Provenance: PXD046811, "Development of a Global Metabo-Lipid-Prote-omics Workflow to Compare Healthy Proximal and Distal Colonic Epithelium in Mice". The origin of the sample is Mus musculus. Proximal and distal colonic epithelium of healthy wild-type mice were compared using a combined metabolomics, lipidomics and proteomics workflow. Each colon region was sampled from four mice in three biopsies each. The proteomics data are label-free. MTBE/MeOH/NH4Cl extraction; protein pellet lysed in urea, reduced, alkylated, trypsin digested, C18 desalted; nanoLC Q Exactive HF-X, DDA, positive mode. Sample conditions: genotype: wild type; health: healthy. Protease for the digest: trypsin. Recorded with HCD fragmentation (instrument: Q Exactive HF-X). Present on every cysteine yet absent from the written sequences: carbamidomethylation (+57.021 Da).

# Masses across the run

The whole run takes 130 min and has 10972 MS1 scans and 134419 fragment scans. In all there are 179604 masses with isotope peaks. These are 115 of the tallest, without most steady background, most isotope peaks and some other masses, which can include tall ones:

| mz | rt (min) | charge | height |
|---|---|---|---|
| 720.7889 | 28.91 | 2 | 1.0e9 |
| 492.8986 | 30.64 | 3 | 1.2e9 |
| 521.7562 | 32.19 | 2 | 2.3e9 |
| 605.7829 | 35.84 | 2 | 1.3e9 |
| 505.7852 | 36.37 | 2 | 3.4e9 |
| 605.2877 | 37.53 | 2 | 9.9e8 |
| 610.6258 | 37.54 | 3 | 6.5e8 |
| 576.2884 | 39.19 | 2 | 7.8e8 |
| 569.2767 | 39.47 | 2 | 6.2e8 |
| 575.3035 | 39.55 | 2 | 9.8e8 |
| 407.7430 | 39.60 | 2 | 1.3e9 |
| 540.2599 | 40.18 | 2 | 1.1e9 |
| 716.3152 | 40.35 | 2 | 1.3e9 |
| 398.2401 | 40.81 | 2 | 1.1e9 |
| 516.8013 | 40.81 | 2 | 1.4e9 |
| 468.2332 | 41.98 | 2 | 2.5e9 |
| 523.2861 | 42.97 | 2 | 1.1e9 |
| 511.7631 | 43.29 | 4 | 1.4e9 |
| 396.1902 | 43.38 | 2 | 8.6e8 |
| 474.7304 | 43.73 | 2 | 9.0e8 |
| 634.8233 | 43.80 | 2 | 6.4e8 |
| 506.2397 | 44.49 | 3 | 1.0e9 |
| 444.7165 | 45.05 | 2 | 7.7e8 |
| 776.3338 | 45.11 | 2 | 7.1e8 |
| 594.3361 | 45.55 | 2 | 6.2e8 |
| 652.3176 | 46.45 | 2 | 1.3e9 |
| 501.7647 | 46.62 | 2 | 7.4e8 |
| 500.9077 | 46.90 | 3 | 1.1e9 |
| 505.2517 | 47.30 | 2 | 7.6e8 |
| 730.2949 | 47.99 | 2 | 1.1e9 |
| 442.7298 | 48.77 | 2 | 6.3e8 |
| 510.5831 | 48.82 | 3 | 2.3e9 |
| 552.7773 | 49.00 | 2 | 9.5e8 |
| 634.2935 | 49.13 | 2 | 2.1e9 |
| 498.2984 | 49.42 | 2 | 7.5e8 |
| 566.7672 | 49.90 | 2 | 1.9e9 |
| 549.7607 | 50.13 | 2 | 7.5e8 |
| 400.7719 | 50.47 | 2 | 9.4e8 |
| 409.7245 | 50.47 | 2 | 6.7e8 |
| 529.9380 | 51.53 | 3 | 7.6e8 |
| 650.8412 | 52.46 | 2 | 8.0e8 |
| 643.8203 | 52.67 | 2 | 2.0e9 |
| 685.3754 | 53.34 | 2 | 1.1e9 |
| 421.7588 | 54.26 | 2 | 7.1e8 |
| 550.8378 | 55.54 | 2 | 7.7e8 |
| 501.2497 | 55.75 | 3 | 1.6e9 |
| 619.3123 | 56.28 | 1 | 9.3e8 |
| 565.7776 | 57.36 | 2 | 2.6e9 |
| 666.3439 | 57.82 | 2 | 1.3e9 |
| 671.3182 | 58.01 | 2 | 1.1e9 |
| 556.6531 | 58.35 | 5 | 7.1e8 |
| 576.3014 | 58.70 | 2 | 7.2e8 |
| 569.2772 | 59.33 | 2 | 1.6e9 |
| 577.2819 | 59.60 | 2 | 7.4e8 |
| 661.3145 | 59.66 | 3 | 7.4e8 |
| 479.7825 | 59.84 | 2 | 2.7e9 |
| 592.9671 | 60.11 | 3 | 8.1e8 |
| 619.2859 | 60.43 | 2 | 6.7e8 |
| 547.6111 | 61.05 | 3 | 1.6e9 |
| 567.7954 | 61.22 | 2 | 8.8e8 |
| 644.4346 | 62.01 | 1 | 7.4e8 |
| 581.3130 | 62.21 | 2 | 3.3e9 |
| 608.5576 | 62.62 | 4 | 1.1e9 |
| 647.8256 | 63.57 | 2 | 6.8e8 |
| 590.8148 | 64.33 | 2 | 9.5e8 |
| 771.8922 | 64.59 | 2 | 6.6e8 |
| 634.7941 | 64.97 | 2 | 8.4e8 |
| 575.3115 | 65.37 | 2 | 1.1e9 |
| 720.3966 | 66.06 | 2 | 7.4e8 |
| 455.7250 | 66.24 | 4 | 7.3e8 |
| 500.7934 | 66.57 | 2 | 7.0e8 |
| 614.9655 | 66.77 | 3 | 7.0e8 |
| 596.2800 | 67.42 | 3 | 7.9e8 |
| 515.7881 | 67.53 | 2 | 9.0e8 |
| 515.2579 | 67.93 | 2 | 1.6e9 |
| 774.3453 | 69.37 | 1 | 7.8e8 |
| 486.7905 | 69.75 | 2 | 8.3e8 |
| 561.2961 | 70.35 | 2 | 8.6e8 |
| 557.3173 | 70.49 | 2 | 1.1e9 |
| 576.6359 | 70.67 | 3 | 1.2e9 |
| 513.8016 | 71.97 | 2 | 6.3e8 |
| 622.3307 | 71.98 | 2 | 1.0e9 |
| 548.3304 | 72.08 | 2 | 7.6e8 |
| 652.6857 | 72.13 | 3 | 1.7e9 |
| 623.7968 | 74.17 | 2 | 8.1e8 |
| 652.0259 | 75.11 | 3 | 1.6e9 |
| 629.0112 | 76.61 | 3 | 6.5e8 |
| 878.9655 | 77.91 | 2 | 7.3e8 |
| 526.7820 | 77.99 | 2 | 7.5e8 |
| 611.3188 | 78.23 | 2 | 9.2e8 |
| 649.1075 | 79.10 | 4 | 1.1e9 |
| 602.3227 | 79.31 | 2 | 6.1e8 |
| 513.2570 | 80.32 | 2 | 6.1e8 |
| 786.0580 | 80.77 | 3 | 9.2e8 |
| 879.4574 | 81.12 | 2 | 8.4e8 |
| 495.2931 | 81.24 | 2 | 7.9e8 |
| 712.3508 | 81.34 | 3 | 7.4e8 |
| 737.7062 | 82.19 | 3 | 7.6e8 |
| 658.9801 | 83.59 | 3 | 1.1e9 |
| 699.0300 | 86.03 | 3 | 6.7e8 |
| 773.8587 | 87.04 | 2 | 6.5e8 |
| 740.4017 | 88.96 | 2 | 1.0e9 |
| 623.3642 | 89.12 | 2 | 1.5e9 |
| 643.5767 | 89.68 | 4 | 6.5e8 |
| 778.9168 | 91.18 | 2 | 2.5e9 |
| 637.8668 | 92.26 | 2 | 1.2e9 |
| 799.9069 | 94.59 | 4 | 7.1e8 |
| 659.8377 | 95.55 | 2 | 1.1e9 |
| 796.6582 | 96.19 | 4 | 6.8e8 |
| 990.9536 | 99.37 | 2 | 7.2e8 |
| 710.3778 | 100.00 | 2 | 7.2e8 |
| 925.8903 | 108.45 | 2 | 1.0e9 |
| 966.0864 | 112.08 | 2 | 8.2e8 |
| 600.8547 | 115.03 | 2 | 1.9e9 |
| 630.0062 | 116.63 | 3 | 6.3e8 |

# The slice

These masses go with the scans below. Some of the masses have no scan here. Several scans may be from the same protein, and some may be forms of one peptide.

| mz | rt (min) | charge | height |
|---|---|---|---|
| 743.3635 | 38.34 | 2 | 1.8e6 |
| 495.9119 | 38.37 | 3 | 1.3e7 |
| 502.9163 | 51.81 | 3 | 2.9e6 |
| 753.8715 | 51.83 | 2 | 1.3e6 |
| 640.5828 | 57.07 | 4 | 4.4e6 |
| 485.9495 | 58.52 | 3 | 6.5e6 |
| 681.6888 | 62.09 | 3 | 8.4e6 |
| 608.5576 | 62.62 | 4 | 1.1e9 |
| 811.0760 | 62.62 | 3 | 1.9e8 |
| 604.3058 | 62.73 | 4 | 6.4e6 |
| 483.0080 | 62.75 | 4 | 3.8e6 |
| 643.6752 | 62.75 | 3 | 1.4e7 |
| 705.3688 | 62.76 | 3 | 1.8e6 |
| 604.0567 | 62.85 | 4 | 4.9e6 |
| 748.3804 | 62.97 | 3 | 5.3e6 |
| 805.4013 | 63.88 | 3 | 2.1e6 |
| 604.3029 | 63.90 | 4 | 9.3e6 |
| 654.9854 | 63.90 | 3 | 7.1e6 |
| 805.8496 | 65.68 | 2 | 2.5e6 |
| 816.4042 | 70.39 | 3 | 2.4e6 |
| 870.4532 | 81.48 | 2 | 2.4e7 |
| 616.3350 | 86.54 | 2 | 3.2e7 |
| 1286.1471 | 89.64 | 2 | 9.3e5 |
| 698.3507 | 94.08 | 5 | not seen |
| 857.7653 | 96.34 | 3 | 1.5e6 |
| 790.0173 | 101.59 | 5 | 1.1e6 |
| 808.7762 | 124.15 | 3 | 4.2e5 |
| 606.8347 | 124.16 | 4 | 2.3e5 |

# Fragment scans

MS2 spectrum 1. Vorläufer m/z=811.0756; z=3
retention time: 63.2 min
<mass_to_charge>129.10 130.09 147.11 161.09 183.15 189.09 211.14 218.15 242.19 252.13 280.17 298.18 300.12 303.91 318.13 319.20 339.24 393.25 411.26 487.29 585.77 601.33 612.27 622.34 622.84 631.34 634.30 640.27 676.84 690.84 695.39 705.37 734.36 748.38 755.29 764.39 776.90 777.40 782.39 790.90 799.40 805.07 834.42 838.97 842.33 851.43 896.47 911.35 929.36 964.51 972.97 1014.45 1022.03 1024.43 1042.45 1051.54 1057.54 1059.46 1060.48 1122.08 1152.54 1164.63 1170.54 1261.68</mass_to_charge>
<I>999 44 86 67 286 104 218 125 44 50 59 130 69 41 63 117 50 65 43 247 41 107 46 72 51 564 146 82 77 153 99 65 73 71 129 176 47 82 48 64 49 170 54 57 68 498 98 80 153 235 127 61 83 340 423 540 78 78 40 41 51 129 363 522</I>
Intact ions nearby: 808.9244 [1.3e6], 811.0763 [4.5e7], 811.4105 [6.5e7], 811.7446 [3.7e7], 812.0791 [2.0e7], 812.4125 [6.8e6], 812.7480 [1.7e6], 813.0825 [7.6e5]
Rank 1: TSEANHDSSLKPLSISYNPATAK (0.99)
Peak annotations: y1-H2O (129.10) | y1-NH3 (130.09) | y1 (147.11) | a2 (161.09) | PL-CO internal (183.15) | b2 (189.09) | PL internal (211.14) | y2 (218.15) | LK internal (242.19) | PLS-H2O internal (280.17) | PLS internal (298.18) | b3-H2O (300.12) | b3 (318.13) | y3 (319.20) | LKP internal (339.24) | PLSI internal (411.26) | y5 (487.29) | b11++ (585.77) | y6 (601.33) | a6 (612.27) | y12-H2O++ (622.34) | y12++ (631.34) | b12++ (634.30) | b6 (640.27) | b13++ (690.84) | y13++ (695.39) | y20+++ (705.37) | b14++ (734.36) | y21+++ (748.38) | b7 (755.29) | y7 (764.39) | y22+++ (777.40) | b15-NH3++ (782.39) | b15++ (790.90) | parent-H2O+++ (805.07) | b16++ (834.42) | y16++ (838.97) | b8 (842.33) | y8 (851.43) | y17++ (896.47) | b9-H2O (911.35) | b9 (929.36) | y9 (964.51) | b18++ (972.97) | a10 (1014.45) | y19++ (1022.03) | b10-H2O (1024.43) | b10 (1042.45) | y10 (1051.54) | y20++ (1057.54) | y21++ (1122.08) | b11-H2O (1152.54) | y11 (1164.63) | b11 (1170.54) | y12 (1261.68)

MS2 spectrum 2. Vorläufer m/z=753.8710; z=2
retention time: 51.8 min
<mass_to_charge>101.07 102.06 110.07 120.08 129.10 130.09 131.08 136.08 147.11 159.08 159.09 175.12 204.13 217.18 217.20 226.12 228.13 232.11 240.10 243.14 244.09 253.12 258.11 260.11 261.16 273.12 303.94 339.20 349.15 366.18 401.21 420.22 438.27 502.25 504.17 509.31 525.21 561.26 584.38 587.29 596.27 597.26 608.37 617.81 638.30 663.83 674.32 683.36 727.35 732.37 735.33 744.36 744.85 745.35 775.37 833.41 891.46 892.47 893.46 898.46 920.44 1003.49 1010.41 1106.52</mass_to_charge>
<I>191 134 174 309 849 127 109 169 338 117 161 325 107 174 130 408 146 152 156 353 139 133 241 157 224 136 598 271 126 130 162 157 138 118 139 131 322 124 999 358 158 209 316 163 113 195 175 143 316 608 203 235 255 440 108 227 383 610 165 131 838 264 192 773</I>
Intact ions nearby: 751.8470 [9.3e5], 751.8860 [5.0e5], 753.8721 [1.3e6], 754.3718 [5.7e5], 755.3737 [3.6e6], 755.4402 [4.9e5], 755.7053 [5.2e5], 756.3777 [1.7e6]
Rank 1: SANKWSTPSGASWK (0.99)
Peak annotations: y1-H2O (129.10) | y1-NH3 (130.09) | a2 (131.08) | y1 (147.11) | b2 (159.08) | imm W (159.09) | b3 (273.12) | b4 (401.21) | y3 (420.22) | b5 (587.29) | y11++ (617.81) | b6 (674.32) | y7 (732.37) | parent-H2O++ (744.85) | parent-NH3++ (745.35) | b7 (775.37) | y8 (833.41) | y9 (920.44) | y10 (1106.52)

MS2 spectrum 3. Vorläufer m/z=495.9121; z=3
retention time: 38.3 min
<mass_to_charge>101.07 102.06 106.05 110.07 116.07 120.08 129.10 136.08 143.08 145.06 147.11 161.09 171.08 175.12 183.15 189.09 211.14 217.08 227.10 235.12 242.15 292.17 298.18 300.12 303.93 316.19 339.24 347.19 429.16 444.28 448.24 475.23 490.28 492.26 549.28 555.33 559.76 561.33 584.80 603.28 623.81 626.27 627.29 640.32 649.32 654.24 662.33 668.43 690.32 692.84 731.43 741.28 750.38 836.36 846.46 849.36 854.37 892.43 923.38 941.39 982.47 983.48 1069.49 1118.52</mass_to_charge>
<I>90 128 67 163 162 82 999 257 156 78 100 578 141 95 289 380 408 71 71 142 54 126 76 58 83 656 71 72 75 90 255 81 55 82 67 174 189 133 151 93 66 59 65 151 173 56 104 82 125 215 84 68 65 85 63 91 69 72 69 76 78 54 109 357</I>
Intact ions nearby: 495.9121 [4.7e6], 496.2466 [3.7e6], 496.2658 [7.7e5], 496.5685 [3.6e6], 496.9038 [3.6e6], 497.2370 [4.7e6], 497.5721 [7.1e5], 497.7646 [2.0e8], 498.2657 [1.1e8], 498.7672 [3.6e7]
Against scan 1, the neutral mass is about 945.49 Da lighter. Recurring here: scan 1's b2. Moved by the same mass, divided by the ion's charge: that scan's y10 to 106.05 (y1 here), y12 to 316.19 (y3 here), y19++ to 549.28 (y10++ here), y20++ to 584.80 (y11++ here), y21++ to 649.32 (y12++ here).
Rank 1: TSEANHDSSLKPLS (0.99)
Peak annotations: imm E (102.06) | y1 (106.05) | imm H (110.07) | a2 (161.09) | b2-H2O (171.08) | b2 (189.09) | y3-H2O (298.18) | b3-H2O (300.12) | y3 (316.19) | LKP internal (339.24) | y4 (444.28) | y9++ (492.26) | y10++ (549.28) | y11++ (584.80) | y12-H2O++ (640.32) | y12++ (649.32) | y13++ (692.84) | y7 (731.43) | y8 (846.46)

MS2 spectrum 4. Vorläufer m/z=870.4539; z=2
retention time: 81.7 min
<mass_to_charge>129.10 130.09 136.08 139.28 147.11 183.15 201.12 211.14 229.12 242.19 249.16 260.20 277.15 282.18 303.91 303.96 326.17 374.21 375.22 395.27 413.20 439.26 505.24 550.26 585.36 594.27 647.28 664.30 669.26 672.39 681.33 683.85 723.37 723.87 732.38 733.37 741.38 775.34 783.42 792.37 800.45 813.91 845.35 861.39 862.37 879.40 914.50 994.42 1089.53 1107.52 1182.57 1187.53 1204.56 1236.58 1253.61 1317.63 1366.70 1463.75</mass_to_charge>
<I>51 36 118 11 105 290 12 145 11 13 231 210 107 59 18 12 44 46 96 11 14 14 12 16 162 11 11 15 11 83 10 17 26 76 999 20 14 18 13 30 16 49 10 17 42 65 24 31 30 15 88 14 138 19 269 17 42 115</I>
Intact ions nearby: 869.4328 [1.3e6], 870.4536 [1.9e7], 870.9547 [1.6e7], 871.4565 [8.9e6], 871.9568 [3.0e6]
Rank 1: LYPIAN[-17.0265]GNNQSPIDIK (0.35) or LYPIANGN[-17.0265]NQSPIDIK (0.35)
Peak annotations, assuming the first: y1-H2O (129.10) | y1-NH3 (130.09) | imm Y (136.08) | y1 (147.11) | PI-CO internal (183.15) | ID-CO internal (201.12) | PI internal (211.14) | ID internal (229.12) | y2-H2O (242.19) | a2 (249.16) | y2 (260.20) | b2 (277.15) | PIA internal (282.18) | PID internal (326.17) | b3 (374.21) | y3 (375.22) | SPID internal (413.20) | PIDI internal (439.26) | PIAN[-17.0265]GN internal (550.26) | y5 (585.36) | y6 (672.39) | y13++ (683.85) | y14-H2O++ (723.37) | y14-NH3++ (723.87) | y14++ (732.38) | y7-NH3 (783.42) | y7 (800.45) | y15++ (813.91) | y8 (914.50) | y11 (1182.57) | y12-NH3 (1236.58) | y12 (1253.61) | y13 (1366.70) | y14 (1463.75)

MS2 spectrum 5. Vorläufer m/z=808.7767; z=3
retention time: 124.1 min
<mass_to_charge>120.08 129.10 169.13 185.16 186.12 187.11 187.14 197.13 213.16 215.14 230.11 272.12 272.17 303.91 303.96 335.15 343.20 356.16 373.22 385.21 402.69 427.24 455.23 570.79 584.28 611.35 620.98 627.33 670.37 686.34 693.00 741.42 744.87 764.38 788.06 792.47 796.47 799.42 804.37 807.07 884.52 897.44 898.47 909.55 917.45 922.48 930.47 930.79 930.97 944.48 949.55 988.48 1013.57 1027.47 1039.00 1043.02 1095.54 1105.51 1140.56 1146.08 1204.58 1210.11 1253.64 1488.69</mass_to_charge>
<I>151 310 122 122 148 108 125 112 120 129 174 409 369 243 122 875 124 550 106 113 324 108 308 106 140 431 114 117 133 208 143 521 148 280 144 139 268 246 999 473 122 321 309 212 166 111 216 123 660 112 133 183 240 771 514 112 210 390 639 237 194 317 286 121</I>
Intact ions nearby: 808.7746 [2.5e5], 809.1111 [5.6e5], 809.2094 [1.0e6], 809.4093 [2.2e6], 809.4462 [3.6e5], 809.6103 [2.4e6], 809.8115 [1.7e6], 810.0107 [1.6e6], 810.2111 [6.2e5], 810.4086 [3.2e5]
Rank 1: SDPVEEAIKFAQTVIGKPIEPR (0.90)
Peak annotations: imm F (120.08) | a3 (272.12) | y2 (272.17) | y5 (611.35) | y20+++ (741.42) | y14++ (792.47) | y7 (796.47) | y8 (909.55) | y18++ (1013.57)

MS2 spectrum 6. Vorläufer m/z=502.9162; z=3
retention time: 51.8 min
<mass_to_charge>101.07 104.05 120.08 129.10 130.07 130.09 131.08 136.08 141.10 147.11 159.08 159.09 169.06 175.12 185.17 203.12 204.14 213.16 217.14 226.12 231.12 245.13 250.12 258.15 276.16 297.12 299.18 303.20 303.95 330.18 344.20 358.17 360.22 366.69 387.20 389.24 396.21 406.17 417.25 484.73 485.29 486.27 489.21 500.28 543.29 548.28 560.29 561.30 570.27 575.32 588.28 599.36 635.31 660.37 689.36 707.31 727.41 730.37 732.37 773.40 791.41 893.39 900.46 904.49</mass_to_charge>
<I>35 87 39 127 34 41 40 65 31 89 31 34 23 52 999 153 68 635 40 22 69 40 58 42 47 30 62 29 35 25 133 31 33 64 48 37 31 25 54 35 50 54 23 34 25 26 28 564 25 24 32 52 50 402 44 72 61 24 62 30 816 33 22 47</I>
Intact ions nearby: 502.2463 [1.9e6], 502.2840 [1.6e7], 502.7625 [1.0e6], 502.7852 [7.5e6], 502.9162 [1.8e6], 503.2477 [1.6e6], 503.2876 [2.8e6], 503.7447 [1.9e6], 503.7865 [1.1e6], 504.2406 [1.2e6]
The same neutral mass as scan 2, in a different charge state and at about the same time. The peaks in common include scan 2's b2, y1 and y7.
Rank 1: SANKWSTPSGASWK (0.90)
Peak annotations: y1-H2O (129.10) | y1-NH3 (130.09) | a2 (131.08) | y1 (147.11) | b2 (159.08) | imm W (159.09) | y7-NH3++ (358.17) | y7++ (366.69) | y5 (548.28) | b5-NH3 (570.27) | y6 (635.31) | y7 (732.37)
Probably mixed in: VIMVGSGGVGK (2+, m/z 502.28): y2 (204.14) | b2 (213.16) | y3 (303.20) | b3 (344.20) | y4 (360.22) | y5 (417.25) | y7 (561.30) | y8 (660.37) | y9 (791.41) | y10 (904.49)

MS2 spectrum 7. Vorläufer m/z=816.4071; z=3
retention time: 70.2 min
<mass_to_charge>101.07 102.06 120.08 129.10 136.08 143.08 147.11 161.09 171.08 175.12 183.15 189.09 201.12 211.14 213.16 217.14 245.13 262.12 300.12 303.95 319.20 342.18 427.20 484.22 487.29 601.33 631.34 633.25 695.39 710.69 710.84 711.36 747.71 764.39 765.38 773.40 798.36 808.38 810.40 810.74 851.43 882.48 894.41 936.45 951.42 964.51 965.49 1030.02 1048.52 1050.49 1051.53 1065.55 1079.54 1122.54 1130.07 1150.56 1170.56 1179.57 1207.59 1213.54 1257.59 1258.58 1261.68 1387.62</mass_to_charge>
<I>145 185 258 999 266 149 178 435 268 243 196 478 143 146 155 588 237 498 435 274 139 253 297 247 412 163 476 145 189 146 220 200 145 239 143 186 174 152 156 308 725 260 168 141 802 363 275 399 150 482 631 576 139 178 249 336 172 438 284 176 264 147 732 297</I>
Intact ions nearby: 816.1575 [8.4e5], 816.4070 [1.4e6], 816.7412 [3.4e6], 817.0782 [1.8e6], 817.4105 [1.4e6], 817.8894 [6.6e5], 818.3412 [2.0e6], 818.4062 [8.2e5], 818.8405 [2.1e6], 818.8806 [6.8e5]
Against scan 1, the neutral mass is about 15.99 Da heavier. Shared peaks include scan 1's y5, y6, y7, y8, y9, y12, y12++ and y13++. Moved by the same mass, divided by the ion's charge: scan 1's y19++ to 1030.02, y20++ to 1065.55, y20+++ to 710.69, y21++ to 1130.07.
Rank 1: TSEANH[+15.9949]DSSLKPLSISYNPATAK (0.65)
Peak annotations: imm E (102.06) | y1-H2O (129.10) | imm Y (136.08) | y1 (147.11) | a2 (161.09) | b2-H2O (171.08) | PL-CO internal (183.15) | b2 (189.09) | y2-NH3 (201.12) | PL internal (211.14) | b3-H2O (300.12) | y3 (319.20) | y5 (487.29) | y6 (601.33) | y12++ (631.34) | y13++ (695.39) | y20+++ (710.69) | y7 (764.39) | parent-H2O+++ (810.40) | parent-NH3+++ (810.74) | y8 (851.43) | y9 (964.51) | y19++ (1030.02) | y20++ (1065.55) | y21++ (1130.07) | y12 (1261.68)

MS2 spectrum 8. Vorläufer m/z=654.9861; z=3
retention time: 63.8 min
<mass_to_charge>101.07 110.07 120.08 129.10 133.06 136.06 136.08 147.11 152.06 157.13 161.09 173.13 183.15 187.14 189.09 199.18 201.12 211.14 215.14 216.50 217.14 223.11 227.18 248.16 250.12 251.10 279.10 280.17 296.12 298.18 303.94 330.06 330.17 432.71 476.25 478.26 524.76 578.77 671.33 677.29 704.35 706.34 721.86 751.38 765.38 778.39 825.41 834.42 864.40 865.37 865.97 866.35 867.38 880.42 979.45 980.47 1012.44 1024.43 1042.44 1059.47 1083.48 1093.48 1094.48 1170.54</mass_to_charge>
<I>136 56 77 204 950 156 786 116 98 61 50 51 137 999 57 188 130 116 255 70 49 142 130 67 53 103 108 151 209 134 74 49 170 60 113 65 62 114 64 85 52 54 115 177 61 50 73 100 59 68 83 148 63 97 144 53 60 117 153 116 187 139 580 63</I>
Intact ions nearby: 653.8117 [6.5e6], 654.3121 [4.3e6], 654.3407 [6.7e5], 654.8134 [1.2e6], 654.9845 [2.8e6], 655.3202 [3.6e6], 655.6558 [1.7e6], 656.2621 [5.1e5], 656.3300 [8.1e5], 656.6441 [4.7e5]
Compared with scan 1, this peptide measures about 468.27 Da lighter. Shared peaks include that scan's b2, b10, b11 and b16++. Shifted by that mass: that scan's y6 to 133.06 (y1 here), y7 to 296.12 (y2 here).
Rank 1: TSEANHDSSLKPLSISYN (0.85)
Peak annotations: imm H (110.07) | y1 (133.06) | imm Y (136.08) | a2 (161.09) | b2 (189.09) | y2-NH3 (279.10) | PLS-H2O internal (280.17) | y2 (296.12) | PLS internal (298.18) | b16-H2O++ (825.41) | b16++ (834.42) | b10-H2O (1024.43) | b10 (1042.44) | b11 (1170.54)

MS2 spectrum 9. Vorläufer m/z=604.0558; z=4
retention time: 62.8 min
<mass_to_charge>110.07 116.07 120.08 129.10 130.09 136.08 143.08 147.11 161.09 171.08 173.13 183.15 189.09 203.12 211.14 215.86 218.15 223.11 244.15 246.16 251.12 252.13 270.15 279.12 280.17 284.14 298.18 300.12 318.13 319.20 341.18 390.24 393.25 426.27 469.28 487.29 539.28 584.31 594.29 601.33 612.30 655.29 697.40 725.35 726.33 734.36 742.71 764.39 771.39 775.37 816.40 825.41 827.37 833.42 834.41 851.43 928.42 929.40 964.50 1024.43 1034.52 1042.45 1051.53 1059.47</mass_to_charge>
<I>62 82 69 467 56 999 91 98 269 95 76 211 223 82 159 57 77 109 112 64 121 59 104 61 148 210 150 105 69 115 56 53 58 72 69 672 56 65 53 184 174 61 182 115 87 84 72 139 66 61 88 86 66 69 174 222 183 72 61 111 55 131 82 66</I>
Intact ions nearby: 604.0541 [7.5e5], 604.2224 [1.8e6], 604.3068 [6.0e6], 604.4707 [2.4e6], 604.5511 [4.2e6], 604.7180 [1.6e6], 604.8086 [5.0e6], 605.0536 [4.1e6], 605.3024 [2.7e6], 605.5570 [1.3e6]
Rank 1: TSEANHD[-18.0106]SSLKPLSISYNPATAK (0.30) or TSEANHDSSLKPLS[-18.0106]ISYNPATAK (0.20) or TSEANHDS[-18.0106]SLKPLSISYNPATAK (0.15) or TSEANHDSS[-18.0106]LKPLSISYNPATAK (0.15)
Peak annotations, assuming the first: imm H (110.07) | y1-H2O (129.10) | y1-NH3 (130.09) | imm Y (136.08) | y1 (147.11) | a2 (161.09) | b2-H2O (171.08) | PL-CO internal (183.15) | b2 (189.09) | PL internal (211.14) | y2 (218.15) | y5++ (244.15) | PAT-H2O internal (252.13) | PAT internal (270.15) | PLS-H2O internal (280.17) | PLS internal (298.18) | b3-H2O (300.12) | b3 (318.13) | y3 (319.20) | PATA internal (341.18) | y4 (390.24) | SLKP internal (426.27) | y5-H2O (469.28) | y5 (487.29) | y6-NH3 (584.31) | y6 (601.33) | b14++ (725.35) | y7 (764.39) | y22+++ (771.39) | b16-H2O++ (816.40) | b16++ (825.41) | y8-H2O (833.42) | y8 (851.43) | b10 (1024.43) | y10-NH3 (1034.52) | y10 (1051.53)

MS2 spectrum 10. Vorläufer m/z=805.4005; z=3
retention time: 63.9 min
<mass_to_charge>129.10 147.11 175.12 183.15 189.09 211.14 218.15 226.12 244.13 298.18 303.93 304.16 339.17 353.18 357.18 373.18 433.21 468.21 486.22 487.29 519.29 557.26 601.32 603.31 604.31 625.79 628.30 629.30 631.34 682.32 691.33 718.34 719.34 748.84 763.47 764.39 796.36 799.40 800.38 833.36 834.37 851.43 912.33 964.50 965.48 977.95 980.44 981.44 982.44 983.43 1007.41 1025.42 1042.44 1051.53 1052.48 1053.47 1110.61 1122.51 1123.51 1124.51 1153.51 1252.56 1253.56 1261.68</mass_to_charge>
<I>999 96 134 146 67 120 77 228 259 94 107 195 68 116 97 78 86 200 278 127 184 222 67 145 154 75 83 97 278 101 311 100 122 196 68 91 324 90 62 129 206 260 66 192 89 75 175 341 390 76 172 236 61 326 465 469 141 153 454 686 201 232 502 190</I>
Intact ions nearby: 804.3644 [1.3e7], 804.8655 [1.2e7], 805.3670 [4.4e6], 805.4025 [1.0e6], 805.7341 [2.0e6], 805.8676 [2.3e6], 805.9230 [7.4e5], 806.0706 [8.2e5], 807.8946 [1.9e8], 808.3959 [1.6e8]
Relative to scan 1, the neutral mass is about 17.03 Da lighter. The peaks in common include that scan's y5, y6, y7, y8, y9, y10, y12 and y12++. Moved by the same mass, divided by the ion's charge: that scan's b9 to 912.33, b10 to 1025.42, b11 to 1153.51, b12++ to 625.79, b13++ to 682.32.
Rank 1: TSEAN[-17.0265]HDSSLKPLSISYNPATAK (0.65)
Peak annotations: y1-H2O (129.10) | y1 (147.11) | b2 (189.09) | y2 (218.15) | ATA-H2O internal (226.12) | ATA internal (244.13) | PLS internal (298.18) | y5 (487.29) | y6 (601.32) | b12++ (625.79) | y12++ (631.34) | b13++ (682.32) | y7 (764.39) | parent-H2O+++ (799.40) | y8 (851.43) | b9 (912.33) | y9 (964.50) | b10-H2O (1007.41) | b10 (1025.42) | y10 (1051.53) | b11 (1153.51) | y12 (1261.68)

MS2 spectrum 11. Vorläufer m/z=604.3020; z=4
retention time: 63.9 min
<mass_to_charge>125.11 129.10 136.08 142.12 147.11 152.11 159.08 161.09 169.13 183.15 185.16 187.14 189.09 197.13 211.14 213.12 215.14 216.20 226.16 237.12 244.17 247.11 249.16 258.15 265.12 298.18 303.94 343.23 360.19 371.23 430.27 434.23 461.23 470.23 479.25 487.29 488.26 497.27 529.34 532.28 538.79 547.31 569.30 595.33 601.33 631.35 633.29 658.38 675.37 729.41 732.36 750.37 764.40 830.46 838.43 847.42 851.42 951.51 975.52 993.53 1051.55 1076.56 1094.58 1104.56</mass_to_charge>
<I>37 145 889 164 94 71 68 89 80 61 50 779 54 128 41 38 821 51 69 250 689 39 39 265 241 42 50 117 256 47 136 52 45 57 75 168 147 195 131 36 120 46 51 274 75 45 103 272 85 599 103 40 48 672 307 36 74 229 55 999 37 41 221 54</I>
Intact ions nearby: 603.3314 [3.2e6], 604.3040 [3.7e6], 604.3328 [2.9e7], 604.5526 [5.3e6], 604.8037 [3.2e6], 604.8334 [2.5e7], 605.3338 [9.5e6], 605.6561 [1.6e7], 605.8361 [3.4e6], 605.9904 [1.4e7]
Rank 1: TSEAN[-17.0265]HDSSLKPLSISYNPATAK (0.30)
Peak annotations: y1-H2O (129.10) | imm Y (136.08) | y1 (147.11) | a2 (161.09) | b2 (189.09) | PLS internal (298.18) | y5 (487.29) | y6 (601.33) | y12++ (631.35) | y7 (764.40) | y8 (851.42) | y10 (1051.55) | y21-H2O++ (1104.56)

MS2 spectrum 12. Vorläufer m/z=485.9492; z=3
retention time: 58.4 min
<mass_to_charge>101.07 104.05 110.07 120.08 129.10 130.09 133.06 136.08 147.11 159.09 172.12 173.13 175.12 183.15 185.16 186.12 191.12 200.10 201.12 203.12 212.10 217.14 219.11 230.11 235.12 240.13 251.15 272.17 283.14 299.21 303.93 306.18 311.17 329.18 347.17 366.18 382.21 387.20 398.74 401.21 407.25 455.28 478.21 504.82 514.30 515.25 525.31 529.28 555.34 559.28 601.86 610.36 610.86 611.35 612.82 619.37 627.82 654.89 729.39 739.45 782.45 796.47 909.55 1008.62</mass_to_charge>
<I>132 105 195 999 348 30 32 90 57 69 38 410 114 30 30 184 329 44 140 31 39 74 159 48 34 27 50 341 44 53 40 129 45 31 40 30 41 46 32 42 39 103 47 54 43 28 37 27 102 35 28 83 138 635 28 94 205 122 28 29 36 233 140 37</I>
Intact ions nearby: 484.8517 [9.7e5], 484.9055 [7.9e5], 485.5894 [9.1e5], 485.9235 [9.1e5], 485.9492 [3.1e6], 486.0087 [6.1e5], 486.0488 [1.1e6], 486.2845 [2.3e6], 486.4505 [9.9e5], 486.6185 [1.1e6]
Against scan 5, the neutral mass is about 968.48 Da lighter. Recurring here: that scan's y2, y5, y7 and y8.
Rank 1: FAQTVIGKPIEPR (0.99)
Peak annotations: imm Q (101.07) | imm F (120.08) | TV-CO internal (173.13) | y1 (175.12) | GK internal (186.12) | a2 (191.12) | AQ internal (200.10) | TV internal (201.12) | QT-H2O internal (212.10) | b2 (219.11) | QT internal (230.11) | y2 (272.17) | IGK internal (299.21) | y5++ (306.18) | QTV-H2O internal (311.17) | QTV internal (329.18) | b3 (347.17) | y7++ (398.74) | y3 (401.21) | y8++ (455.28) | y9++ (504.82) | y4 (514.30) | b5-H2O (529.28) | y10++ (555.34) | y11-H2O++ (610.36) | y11-NH3++ (610.86) | y5 (611.35) | y11++ (619.37) | y12++ (654.89) | y6 (739.45) | y7 (796.47) | y8 (909.55) | y9 (1008.62)

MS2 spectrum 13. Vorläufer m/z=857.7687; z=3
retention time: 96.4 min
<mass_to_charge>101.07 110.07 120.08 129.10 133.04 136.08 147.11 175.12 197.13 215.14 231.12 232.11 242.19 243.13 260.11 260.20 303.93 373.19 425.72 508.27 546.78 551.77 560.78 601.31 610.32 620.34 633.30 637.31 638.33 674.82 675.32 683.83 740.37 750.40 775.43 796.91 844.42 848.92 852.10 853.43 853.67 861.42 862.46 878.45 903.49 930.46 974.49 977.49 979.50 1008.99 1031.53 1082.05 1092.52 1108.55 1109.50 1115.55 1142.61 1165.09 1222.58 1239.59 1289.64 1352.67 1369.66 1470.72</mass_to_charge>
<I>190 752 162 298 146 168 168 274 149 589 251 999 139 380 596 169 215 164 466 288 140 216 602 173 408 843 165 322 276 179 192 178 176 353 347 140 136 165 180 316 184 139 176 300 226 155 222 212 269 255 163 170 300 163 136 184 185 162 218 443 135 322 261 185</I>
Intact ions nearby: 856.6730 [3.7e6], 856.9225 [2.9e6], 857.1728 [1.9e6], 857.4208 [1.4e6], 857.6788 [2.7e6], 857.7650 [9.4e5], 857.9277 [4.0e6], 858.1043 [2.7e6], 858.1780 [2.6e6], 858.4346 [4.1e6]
Rank 1: EIVNVGHSFHVIFDDSSNQSVLK (0.99)
Peak annotations: imm Q (101.07) | imm H (110.07) | imm F (120.08) | y1-H2O (129.10) | y1 (147.11) | a2 (215.14) | y2-H2O (242.19) | b2 (243.13) | y2 (260.20) | b10-H2O++ (551.77) | b10++ (560.78) | b11-H2O++ (601.31) | b11++ (610.32) | y7 (775.43) | parent-NH3+++ (852.10) | y8 (862.46) | y9 (977.49) | y18++ (1008.99) | y10 (1092.52) | y20++ (1115.55) | y21++ (1165.09) | y11 (1239.59) | y12 (1352.67)
Probably mixed in: CVIKHPNGTQETILLNHTFNETQIEWFR (4+, m/z 857.18): y1 (175.12) | b2 (260.11) | b3 (373.19) | y3 (508.27) | y4 (637.31) | y5 (750.40) | y6 (878.45) | y7 (979.50) | y8 (1108.55) | y9 (1222.58) | y10 (1369.66)

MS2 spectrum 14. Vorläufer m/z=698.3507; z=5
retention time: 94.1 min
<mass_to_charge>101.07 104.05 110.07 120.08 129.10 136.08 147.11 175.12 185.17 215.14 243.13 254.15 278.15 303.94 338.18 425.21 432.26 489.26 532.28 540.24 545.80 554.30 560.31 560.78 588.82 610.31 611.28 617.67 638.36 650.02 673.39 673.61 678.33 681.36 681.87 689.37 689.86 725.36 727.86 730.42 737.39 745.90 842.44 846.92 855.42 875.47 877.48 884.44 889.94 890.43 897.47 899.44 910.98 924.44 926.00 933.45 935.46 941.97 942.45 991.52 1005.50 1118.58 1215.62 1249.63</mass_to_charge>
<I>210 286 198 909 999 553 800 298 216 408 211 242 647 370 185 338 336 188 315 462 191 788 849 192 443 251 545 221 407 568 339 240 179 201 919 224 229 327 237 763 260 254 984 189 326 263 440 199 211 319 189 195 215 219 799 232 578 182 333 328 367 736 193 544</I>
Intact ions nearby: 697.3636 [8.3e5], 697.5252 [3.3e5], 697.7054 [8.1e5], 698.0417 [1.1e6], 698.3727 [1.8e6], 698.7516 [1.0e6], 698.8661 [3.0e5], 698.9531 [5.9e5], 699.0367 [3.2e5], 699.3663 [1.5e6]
Against scan 13, the neutral mass is about 916.43 Da heavier. Shared peaks include that scan's b2, b10++ and b11++.
Rank 1: EIVNVGHSFHVIFDDSSNQSVLKGGPLADSYR (0.99)
Peak annotations: imm Q (101.07) | imm H (110.07) | imm F (120.08) | imm Y (136.08) | y1 (175.12) | a2 (215.14) | b2 (243.13) | y2 (338.18) | y3 (425.21) | y10++ (532.28) | y4 (540.24) | b10++ (560.78) | y11++ (588.82) | b11++ (610.31) | y5 (611.28) | y12++ (638.36) | y13++ (681.87) | y14-NH3++ (737.39) | y14++ (745.90) | b15++ (855.42) | y17++ (889.94) | b16-NH3++ (890.43) | b17-H2O++ (933.45) | y9 (935.46) | b17++ (942.45)

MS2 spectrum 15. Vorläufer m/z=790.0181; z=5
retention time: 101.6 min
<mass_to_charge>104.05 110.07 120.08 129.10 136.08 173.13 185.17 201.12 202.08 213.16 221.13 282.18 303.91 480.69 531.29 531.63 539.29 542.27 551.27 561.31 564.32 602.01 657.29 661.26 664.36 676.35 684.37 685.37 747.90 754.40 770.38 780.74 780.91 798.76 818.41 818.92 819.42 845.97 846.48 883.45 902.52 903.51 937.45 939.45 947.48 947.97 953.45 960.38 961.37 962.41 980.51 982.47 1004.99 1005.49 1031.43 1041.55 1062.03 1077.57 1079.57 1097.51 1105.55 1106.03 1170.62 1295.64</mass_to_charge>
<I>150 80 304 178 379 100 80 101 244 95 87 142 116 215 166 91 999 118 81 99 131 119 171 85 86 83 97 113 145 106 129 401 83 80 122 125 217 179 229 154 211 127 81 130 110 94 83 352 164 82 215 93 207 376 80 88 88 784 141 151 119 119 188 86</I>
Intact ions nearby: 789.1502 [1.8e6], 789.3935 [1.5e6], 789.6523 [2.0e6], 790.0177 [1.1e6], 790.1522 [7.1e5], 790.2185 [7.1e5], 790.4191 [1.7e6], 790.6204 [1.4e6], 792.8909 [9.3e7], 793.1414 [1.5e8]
Rank 1: HYLHIIESKPLYPVIYDSNGVVLSMPPIIN[+0.9840]GNHSK (0.95)
Peak annotations: imm M (104.05) | imm H (110.07) | y1-H2O (129.10) | imm Y (136.08) | LS-CO internal (173.13) | VI-CO internal (185.17) | LS internal (201.12) | SN internal (202.08) | VI internal (213.16) | b13+++ (531.29) | y10++ (539.29) | y5 (542.27) | b4 (551.27) | b9++ (561.31) | b14+++ (564.32) | b15+++ (602.01) | y6 (657.29) | b5 (664.36) | b12++ (747.90) | y14++ (754.40) | y7 (770.38) | b20+++ (780.74) | b14++ (845.97) | b14++ iso1 (846.48) | y8 (883.45) | b15++ (902.52) | y9 (980.51) | b17++ (1041.55) | y10 (1077.57) | b20++ (1170.62) | y12 (1295.64)

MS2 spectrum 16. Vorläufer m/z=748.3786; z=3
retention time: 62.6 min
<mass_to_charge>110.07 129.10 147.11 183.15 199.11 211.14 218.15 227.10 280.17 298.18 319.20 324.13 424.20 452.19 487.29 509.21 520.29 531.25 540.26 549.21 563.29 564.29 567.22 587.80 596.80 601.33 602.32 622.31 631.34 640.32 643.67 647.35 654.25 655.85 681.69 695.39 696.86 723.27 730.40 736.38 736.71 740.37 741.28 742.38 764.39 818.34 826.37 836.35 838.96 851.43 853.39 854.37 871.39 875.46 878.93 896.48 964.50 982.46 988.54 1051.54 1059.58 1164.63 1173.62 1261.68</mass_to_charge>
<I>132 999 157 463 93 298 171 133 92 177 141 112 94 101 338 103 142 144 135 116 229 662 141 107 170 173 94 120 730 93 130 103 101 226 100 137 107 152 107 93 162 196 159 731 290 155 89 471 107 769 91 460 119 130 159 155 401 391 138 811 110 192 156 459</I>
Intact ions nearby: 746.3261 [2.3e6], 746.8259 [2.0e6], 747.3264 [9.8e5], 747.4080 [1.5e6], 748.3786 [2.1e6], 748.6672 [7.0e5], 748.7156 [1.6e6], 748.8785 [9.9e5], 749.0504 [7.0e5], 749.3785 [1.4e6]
Compared with scan 1, this peptide measures about 188.09 Da lighter. Shared peaks include that scan's y8, y10, y11, y12, y12++, y13++, y16++ and y17++. Moved by the same mass: scan 1's b6 to 452.19 (b4 here), b7 to 567.22 (b5 here), b8 to 654.25 (b6 here), b9 to 741.28 (b7 here), b10 to 854.37 (b8 here).
Rank 1: EANHDSSLKPLSISYNPATAK (0.99)
Peak annotations: imm H (110.07) | y1-H2O (129.10) | y1 (147.11) | PL-CO internal (183.15) | PL internal (211.14) | y2 (218.15) | PLS-H2O internal (280.17) | PLS internal (298.18) | y3 (319.20) | a4 (424.20) | b4 (452.19) | y5 (487.29) | b10-H2O++ (531.25) | b10++ (540.26) | b5-H2O (549.21) | b5 (567.22) | b11-H2O++ (587.80) | b11++ (596.80) | y6 (601.33) | y12++ (631.34) | b12++ (640.32) | y18+++ (643.67) | b6 (654.25) | y19+++ (681.69) | y13++ (695.39) | b13++ (696.86) | b7-H2O (723.27) | b7 (741.28) | parent-H2O+++ (742.38) | y7 (764.39) | a8 (826.37) | b8-H2O (836.35) | y16++ (838.96) | y8 (851.43) | b8 (854.37) | b16++ (878.93) | y17++ (896.48) | b9 (982.46) | y10 (1051.54) | y11 (1164.63) | y12 (1261.68)

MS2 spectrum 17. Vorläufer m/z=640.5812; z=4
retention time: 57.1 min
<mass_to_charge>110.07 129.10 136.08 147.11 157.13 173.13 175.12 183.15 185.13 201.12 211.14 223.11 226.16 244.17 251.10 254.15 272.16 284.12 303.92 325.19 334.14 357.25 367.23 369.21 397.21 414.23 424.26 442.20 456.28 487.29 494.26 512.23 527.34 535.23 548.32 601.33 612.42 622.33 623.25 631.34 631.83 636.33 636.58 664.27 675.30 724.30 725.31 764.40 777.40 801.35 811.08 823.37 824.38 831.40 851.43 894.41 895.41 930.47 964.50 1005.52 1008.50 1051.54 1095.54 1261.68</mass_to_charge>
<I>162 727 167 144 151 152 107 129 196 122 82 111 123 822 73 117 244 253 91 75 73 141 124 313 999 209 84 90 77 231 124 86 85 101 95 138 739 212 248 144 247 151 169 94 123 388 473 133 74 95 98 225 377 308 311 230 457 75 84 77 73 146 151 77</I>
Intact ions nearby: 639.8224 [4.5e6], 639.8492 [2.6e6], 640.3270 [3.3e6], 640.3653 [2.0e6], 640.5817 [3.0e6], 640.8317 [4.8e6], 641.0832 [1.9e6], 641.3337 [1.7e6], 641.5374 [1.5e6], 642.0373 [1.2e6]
Compared with scan 1, the neutral mass is about 128.09 Da heavier. Shared peaks include scan 1's y6, y7, y8, y9, y10, y12, y12++ and y22+++.
Rank 1: KTSEANHDSSLKPLSISYNPATAK (0.90)
Peak annotations: imm H (110.07) | y1-H2O (129.10) | imm Y (136.08) | y1 (147.11) | y2-NH3 (201.12) | b8++ (442.20) | y5 (487.29) | y6 (601.33) | y12-H2O++ (622.33) | y12++ (631.34) | parent-NH3++++ (636.33) | parent-NH3++++ iso1 (636.58) | y7 (764.40) | y22+++ (777.40) | y23+++ (811.08) | y8 (851.43) | y9 (964.50) | y10 (1051.54) | y12 (1261.68)

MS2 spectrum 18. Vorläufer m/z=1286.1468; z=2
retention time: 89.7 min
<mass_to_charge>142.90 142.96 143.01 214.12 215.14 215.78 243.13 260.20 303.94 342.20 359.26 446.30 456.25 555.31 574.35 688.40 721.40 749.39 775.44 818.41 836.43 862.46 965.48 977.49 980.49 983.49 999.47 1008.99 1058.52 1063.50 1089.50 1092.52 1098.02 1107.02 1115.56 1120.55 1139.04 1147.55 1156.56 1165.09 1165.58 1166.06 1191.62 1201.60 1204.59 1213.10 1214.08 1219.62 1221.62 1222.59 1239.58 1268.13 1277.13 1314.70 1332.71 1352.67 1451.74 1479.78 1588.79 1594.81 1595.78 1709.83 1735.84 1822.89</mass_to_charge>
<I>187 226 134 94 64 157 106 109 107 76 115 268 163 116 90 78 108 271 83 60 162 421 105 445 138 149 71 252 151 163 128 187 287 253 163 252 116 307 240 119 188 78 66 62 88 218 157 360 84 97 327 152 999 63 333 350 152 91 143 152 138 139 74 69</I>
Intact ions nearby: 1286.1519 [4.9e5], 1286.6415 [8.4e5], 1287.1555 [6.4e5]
Same neutral mass as scan 13, at another charge, but 7 min earlier. The peaks in common include that scan's y8, y9, y10, y11, y12, y18++, y20++ and y21++.
Rank 1: EIVNVGHSFHVIFDDSSNQSVLK (0.99)
Peak annotations: VN internal (214.12) | a2 (215.14) | b2 (243.13) | y2 (260.20) | b3 (342.20) | y3 (359.26) | y4 (446.30) | b4 (456.25) | b5 (555.31) | y5 (574.35) | y6 (688.40) | a7 (721.40) | b7 (749.39) | y7 (775.44) | b8-H2O (818.41) | b8 (836.43) | y8 (862.46) | b9-H2O (965.48) | y9 (977.49) | y17++ (980.49) | b9 (983.49) | b18++ (999.47) | y18++ (1008.99) | y19++ (1058.52) | b19++ (1063.50) | y10 (1092.52) | b20-H2O++ (1098.02) | b20++ (1107.02) | y20++ (1115.56) | b10 (1120.55) | b21-H2O++ (1147.55) | b21++ (1156.56) | y21++ (1165.09) | y21++ iso1 (1165.58) | a11 (1191.62) | b11-H2O (1201.60) | b22-NH3++ (1204.59) | b22++ (1213.10) | b11 (1219.62) | y22++ (1221.62) | y11 (1239.58) | parent-H2O++ (1277.13) | b12-H2O (1314.70) | b12 (1332.71) | y12 (1352.67) | y13 (1451.74) | b13 (1479.78) | y14 (1588.79) | b14 (1594.81) | b15 (1709.83) | y16 (1822.89)

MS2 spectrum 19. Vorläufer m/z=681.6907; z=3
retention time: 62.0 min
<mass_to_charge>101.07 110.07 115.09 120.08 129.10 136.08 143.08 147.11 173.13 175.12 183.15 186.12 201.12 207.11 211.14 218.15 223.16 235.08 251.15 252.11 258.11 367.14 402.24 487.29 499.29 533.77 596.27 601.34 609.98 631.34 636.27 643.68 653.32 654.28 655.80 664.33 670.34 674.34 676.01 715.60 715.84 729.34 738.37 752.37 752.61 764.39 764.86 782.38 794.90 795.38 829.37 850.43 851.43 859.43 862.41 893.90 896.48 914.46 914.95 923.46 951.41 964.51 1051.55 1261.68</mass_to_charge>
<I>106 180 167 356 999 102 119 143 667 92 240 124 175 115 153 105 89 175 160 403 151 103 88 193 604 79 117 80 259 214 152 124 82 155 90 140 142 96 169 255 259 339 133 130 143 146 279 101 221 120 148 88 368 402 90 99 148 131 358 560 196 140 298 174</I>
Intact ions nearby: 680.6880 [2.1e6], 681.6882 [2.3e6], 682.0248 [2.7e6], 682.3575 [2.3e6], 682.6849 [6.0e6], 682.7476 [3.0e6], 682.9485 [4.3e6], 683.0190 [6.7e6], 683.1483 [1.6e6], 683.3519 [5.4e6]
Relative to scan 16, the neutral mass is about 200.06 Da lighter. The peaks in common include scan 16's y5, y7, y8, y10, y12, y12++, y17++ and y18+++. Moved by the same mass: scan 16's b9 to 782.38 (b7 here).
Rank 1: NHDSSLKPLSISYNPATAK (0.99)
Peak annotations: imm H (110.07) | y1-H2O (129.10) | imm Y (136.08) | y1 (147.11) | y2-NH3 (201.12) | y2 (218.15) | b2-NH3 (235.08) | b2 (252.11) | b3 (367.14) | y5 (487.29) | y12++ (631.34) | b6-H2O (636.27) | y18+++ (643.68) | b6 (654.28) | parent-NH3+++ (676.01) | y7 (764.39) | b7 (782.38) | y8 (851.43) | b8-NH3 (862.41) | y17++ (896.48) | y9 (964.51) | y10 (1051.55) | y12 (1261.68)

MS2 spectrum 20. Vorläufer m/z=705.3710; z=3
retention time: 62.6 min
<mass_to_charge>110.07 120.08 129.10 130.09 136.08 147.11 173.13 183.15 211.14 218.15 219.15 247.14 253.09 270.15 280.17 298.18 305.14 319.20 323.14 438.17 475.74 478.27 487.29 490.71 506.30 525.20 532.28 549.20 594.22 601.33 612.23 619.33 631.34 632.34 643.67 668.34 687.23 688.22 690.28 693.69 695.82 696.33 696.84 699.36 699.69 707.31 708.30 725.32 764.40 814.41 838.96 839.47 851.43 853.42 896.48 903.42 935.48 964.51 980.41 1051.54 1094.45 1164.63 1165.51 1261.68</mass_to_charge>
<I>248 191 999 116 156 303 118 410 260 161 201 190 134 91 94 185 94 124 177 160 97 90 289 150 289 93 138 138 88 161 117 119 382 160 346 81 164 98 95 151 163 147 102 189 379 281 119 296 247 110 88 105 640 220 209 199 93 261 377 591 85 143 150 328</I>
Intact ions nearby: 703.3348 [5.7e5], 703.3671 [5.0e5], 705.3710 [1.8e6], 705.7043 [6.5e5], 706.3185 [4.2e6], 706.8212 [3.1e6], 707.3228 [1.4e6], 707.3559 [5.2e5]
Against scan 19, this peptide measures about 71.04 Da heavier. Shared peaks include scan 19's y7, y8, y9, y10, y12, y12++, y17++ and y18+++. Shifted by that mass: scan 19's b2 to 323.14 (b3 here), b3 to 438.17 (b4 here), b6 to 725.32 (b7 here), b7 to 853.42 (b8 here).
Rank 1: ANHDSSLKPLSISYNPATAK (0.99)
Peak annotations: imm H (110.07) | y1-H2O (129.10) | y1-NH3 (130.09) | imm Y (136.08) | y1 (147.11) | PL-CO internal (183.15) | PL internal (211.14) | y2 (218.15) | HD internal (253.09) | PAT internal (270.15) | PLS-H2O internal (280.17) | PLS internal (298.18) | b3-H2O (305.14) | y3 (319.20) | b3 (323.14) | b4 (438.17) | b9++ (475.74) | y5 (487.29) | b5 (525.20) | b10++ (532.28) | b6-H2O (594.22) | y6 (601.33) | b6 (612.23) | y12++ (631.34) | b12++ (632.34) | y18+++ (643.67) | parent-H2O+++ (699.36) | parent-NH3+++ (699.69) | b7-H2O (707.31) | b7 (725.32) | y7 (764.40) | b15++ (814.41) | y16++ (838.96) | y16++ iso1 (839.47) | y8 (851.43) | b8 (853.42) | y17++ (896.48) | y9 (964.51) | y10 (1051.54) | y11 (1164.63) | y12 (1261.68)

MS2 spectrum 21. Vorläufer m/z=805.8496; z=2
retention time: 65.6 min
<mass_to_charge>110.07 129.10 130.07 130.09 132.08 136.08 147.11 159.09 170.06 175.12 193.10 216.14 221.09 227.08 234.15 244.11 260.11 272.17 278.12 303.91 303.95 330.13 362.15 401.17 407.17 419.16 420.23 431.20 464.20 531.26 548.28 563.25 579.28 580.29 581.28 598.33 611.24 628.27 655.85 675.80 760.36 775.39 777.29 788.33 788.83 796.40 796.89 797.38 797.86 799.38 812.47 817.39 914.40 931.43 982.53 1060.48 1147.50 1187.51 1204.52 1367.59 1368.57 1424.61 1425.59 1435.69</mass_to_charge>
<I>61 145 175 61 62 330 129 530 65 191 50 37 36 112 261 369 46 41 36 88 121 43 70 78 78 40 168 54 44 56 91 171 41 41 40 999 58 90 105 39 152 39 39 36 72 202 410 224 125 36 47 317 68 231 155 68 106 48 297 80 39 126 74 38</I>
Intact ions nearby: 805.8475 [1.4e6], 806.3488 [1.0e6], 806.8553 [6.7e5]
Rank 1: WGYGSENGPDQWSK (0.99)
Peak annotations: y1-H2O (129.10) | y1-NH3 (130.09) | imm Y (136.08) | y1 (147.11) | imm W (159.09) | GY-CO internal (193.10) | y2-H2O (216.14) | GY internal (221.09) | y2 (234.15) | b2 (244.11) | GYG internal (278.12) | b3 (407.17) | y3 (420.23) | b4 (464.20) | y4-NH3 (531.26) | y4 (548.28) | y6 (760.36) | b7-NH3 (777.29) | y7-H2O (799.38) | y7 (817.39) | y8-NH3 (914.40) | y8 (931.43) | y9 (1060.48) | y10 (1147.50) | y11-NH3 (1187.51) | y11 (1204.52) | y12 (1367.59) | y13 (1424.61)

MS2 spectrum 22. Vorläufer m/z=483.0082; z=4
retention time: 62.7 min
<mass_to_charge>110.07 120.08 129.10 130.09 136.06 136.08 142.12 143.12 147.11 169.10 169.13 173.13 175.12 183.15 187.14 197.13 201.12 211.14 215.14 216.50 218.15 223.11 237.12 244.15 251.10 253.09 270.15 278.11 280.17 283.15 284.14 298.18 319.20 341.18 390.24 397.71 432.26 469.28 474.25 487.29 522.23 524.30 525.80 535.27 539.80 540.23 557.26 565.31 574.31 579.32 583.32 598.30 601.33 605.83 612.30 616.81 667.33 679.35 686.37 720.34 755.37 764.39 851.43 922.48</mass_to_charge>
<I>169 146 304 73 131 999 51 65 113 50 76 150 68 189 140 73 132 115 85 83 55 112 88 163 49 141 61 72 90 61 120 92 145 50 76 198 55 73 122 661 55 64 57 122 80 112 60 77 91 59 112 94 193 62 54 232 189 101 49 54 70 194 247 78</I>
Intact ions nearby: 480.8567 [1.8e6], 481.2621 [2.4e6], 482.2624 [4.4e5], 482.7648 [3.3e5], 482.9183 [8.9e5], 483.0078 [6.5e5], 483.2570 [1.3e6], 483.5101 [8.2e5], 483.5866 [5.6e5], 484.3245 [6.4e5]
Against scan 19, this peptide measures about 114.05 Da lighter. Shared peaks include scan 19's y1, y2, y5, y7 and y8. Moved by the same mass: scan 19's b3 to 253.09 (b2 here).
Rank 1: HDSSLKPLSISYNPATAK (0.99)
Peak annotations: imm H (110.07) | y1-H2O (129.10) | y1-NH3 (130.09) | imm Y (136.08) | y1 (147.11) | PA internal (169.10) | PL-CO internal (183.15) | y2-NH3 (201.12) | PL internal (211.14) | y2 (218.15) | SY-CO internal (223.11) | y5++ (244.15) | SY internal (251.10) | b2 (253.09) | PAT internal (270.15) | YN internal (278.11) | PLS-H2O internal (280.17) | PLS internal (298.18) | y3 (319.20) | PATA internal (341.18) | y4 (390.24) | y5-H2O (469.28) | b9-H2O++ (474.25) | y5 (487.29) | b5-H2O (522.23) | b10++ (539.80) | b11-H2O++ (574.31) | b11++ (583.32) | y6 (601.33) | y7 (764.39) | y8 (851.43)

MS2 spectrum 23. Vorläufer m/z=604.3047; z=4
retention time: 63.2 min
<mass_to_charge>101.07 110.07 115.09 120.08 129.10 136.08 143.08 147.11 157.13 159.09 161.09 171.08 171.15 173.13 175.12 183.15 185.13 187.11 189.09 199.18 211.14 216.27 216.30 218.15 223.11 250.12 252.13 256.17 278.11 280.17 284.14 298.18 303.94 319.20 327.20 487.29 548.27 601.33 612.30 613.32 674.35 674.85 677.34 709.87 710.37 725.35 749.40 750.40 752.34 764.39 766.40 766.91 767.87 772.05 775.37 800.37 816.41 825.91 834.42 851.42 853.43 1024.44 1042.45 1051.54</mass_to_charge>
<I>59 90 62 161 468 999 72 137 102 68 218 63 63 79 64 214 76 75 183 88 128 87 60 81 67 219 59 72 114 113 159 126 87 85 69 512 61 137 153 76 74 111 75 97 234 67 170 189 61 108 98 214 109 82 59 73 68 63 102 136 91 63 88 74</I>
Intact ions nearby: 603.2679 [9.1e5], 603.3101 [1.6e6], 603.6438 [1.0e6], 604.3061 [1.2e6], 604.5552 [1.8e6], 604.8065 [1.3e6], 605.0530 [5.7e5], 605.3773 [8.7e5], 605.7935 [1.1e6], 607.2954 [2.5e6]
Rank 1: unassigned

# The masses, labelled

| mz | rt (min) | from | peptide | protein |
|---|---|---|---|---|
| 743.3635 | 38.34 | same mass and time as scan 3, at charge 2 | TSEANHDSSLKPLS | Ca1 |
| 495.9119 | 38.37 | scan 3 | TSEANHDSSLKPLS | Ca1 |
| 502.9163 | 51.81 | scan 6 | SANKWSTPSGASWK | Ehhadh |
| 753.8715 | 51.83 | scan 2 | SANKWSTPSGASWK | Ehhadh |
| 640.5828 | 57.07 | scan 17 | KTSEANHDSSLKPLSISYNPATAK | Ca1 |
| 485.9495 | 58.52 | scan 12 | FAQTVIGKPIEPR | Ehhadh |
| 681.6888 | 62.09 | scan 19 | NHDSSLKPLSISYNPATAK | Ca1 |
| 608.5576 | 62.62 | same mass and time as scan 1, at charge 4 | TSEANHDSSLKPLSISYNPATAK | Ca1 |
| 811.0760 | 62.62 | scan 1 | TSEANHDSSLKPLSISYNPATAK | Ca1 |
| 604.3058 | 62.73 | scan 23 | not assigned | - |
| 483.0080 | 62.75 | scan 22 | HDSSLKPLSISYNPATAK | Ca1 |
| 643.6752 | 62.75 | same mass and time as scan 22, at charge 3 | HDSSLKPLSISYNPATAK | Ca1 |
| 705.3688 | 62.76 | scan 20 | ANHDSSLKPLSISYNPATAK | Ca1 |
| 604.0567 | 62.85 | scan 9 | TSEANHD[-18.0106]SSLKPLSISYNPATAK (only a guess) | Ca1, if the peptide is right |
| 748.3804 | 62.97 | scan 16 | EANHDSSLKPLSISYNPATAK | Ca1 |
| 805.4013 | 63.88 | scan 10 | TSEAN[-17.0265]HDSSLKPLSISYNPATAK (uncertain) | Ca1, if the peptide is right |
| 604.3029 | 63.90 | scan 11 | TSEAN[-17.0265]HDSSLKPLSISYNPATAK (only a guess) | Ca1, if the peptide is right |
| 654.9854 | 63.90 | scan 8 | TSEANHDSSLKPLSISYN | Ca1 |
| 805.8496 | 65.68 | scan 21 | WGYGSENGPDQWSK | Ca1 |
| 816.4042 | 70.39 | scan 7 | TSEANH[+15.9949]DSSLKPLSISYNPATAK (uncertain) | Ca1, if the peptide is right |
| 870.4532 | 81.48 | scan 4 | LYPIAN[-17.0265]GNNQSPIDIK (only a guess) | Ca1, if the peptide is right |
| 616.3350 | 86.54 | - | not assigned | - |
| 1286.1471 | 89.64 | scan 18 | EIVNVGHSFHVIFDDSSNQSVLK | Ca1 |
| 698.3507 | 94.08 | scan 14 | EIVNVGHSFHVIFDDSSNQSVLKGGPLADSYR | Ca1 |
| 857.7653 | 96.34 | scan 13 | EIVNVGHSFHVIFDDSSNQSVLK | Ca1 |
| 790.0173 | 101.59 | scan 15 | HYLHIIESKPLYPVIYDSNGVVLSMPPIIN[+0.9840]GNHSK | Farsb |
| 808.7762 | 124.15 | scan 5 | SDPVEEAIKFAQTVIGKPIEPR | Ehhadh |
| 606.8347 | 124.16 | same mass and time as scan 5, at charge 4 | SDPVEEAIKFAQTVIGKPIEPR | Ehhadh |

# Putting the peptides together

- Scans 1, 3, 8, 13, 14, 16, 17, 18, 19, 20, 21 and 22: 11 peptides of Carbonic anhydrase 1 (Ca1, P13634). These scans cover residues 6-19 and 35-90 of its 261 residues. Scans 4, 7, 9, 10 and 11 may belong here too.
- Scans 2, 5, 6 and 12: 3 peptides of Peroxisomal bifunctional enzyme (Ehhadh, Q9DBM2). These scans cover residues 173-194 and 275-288 of its 718 residues.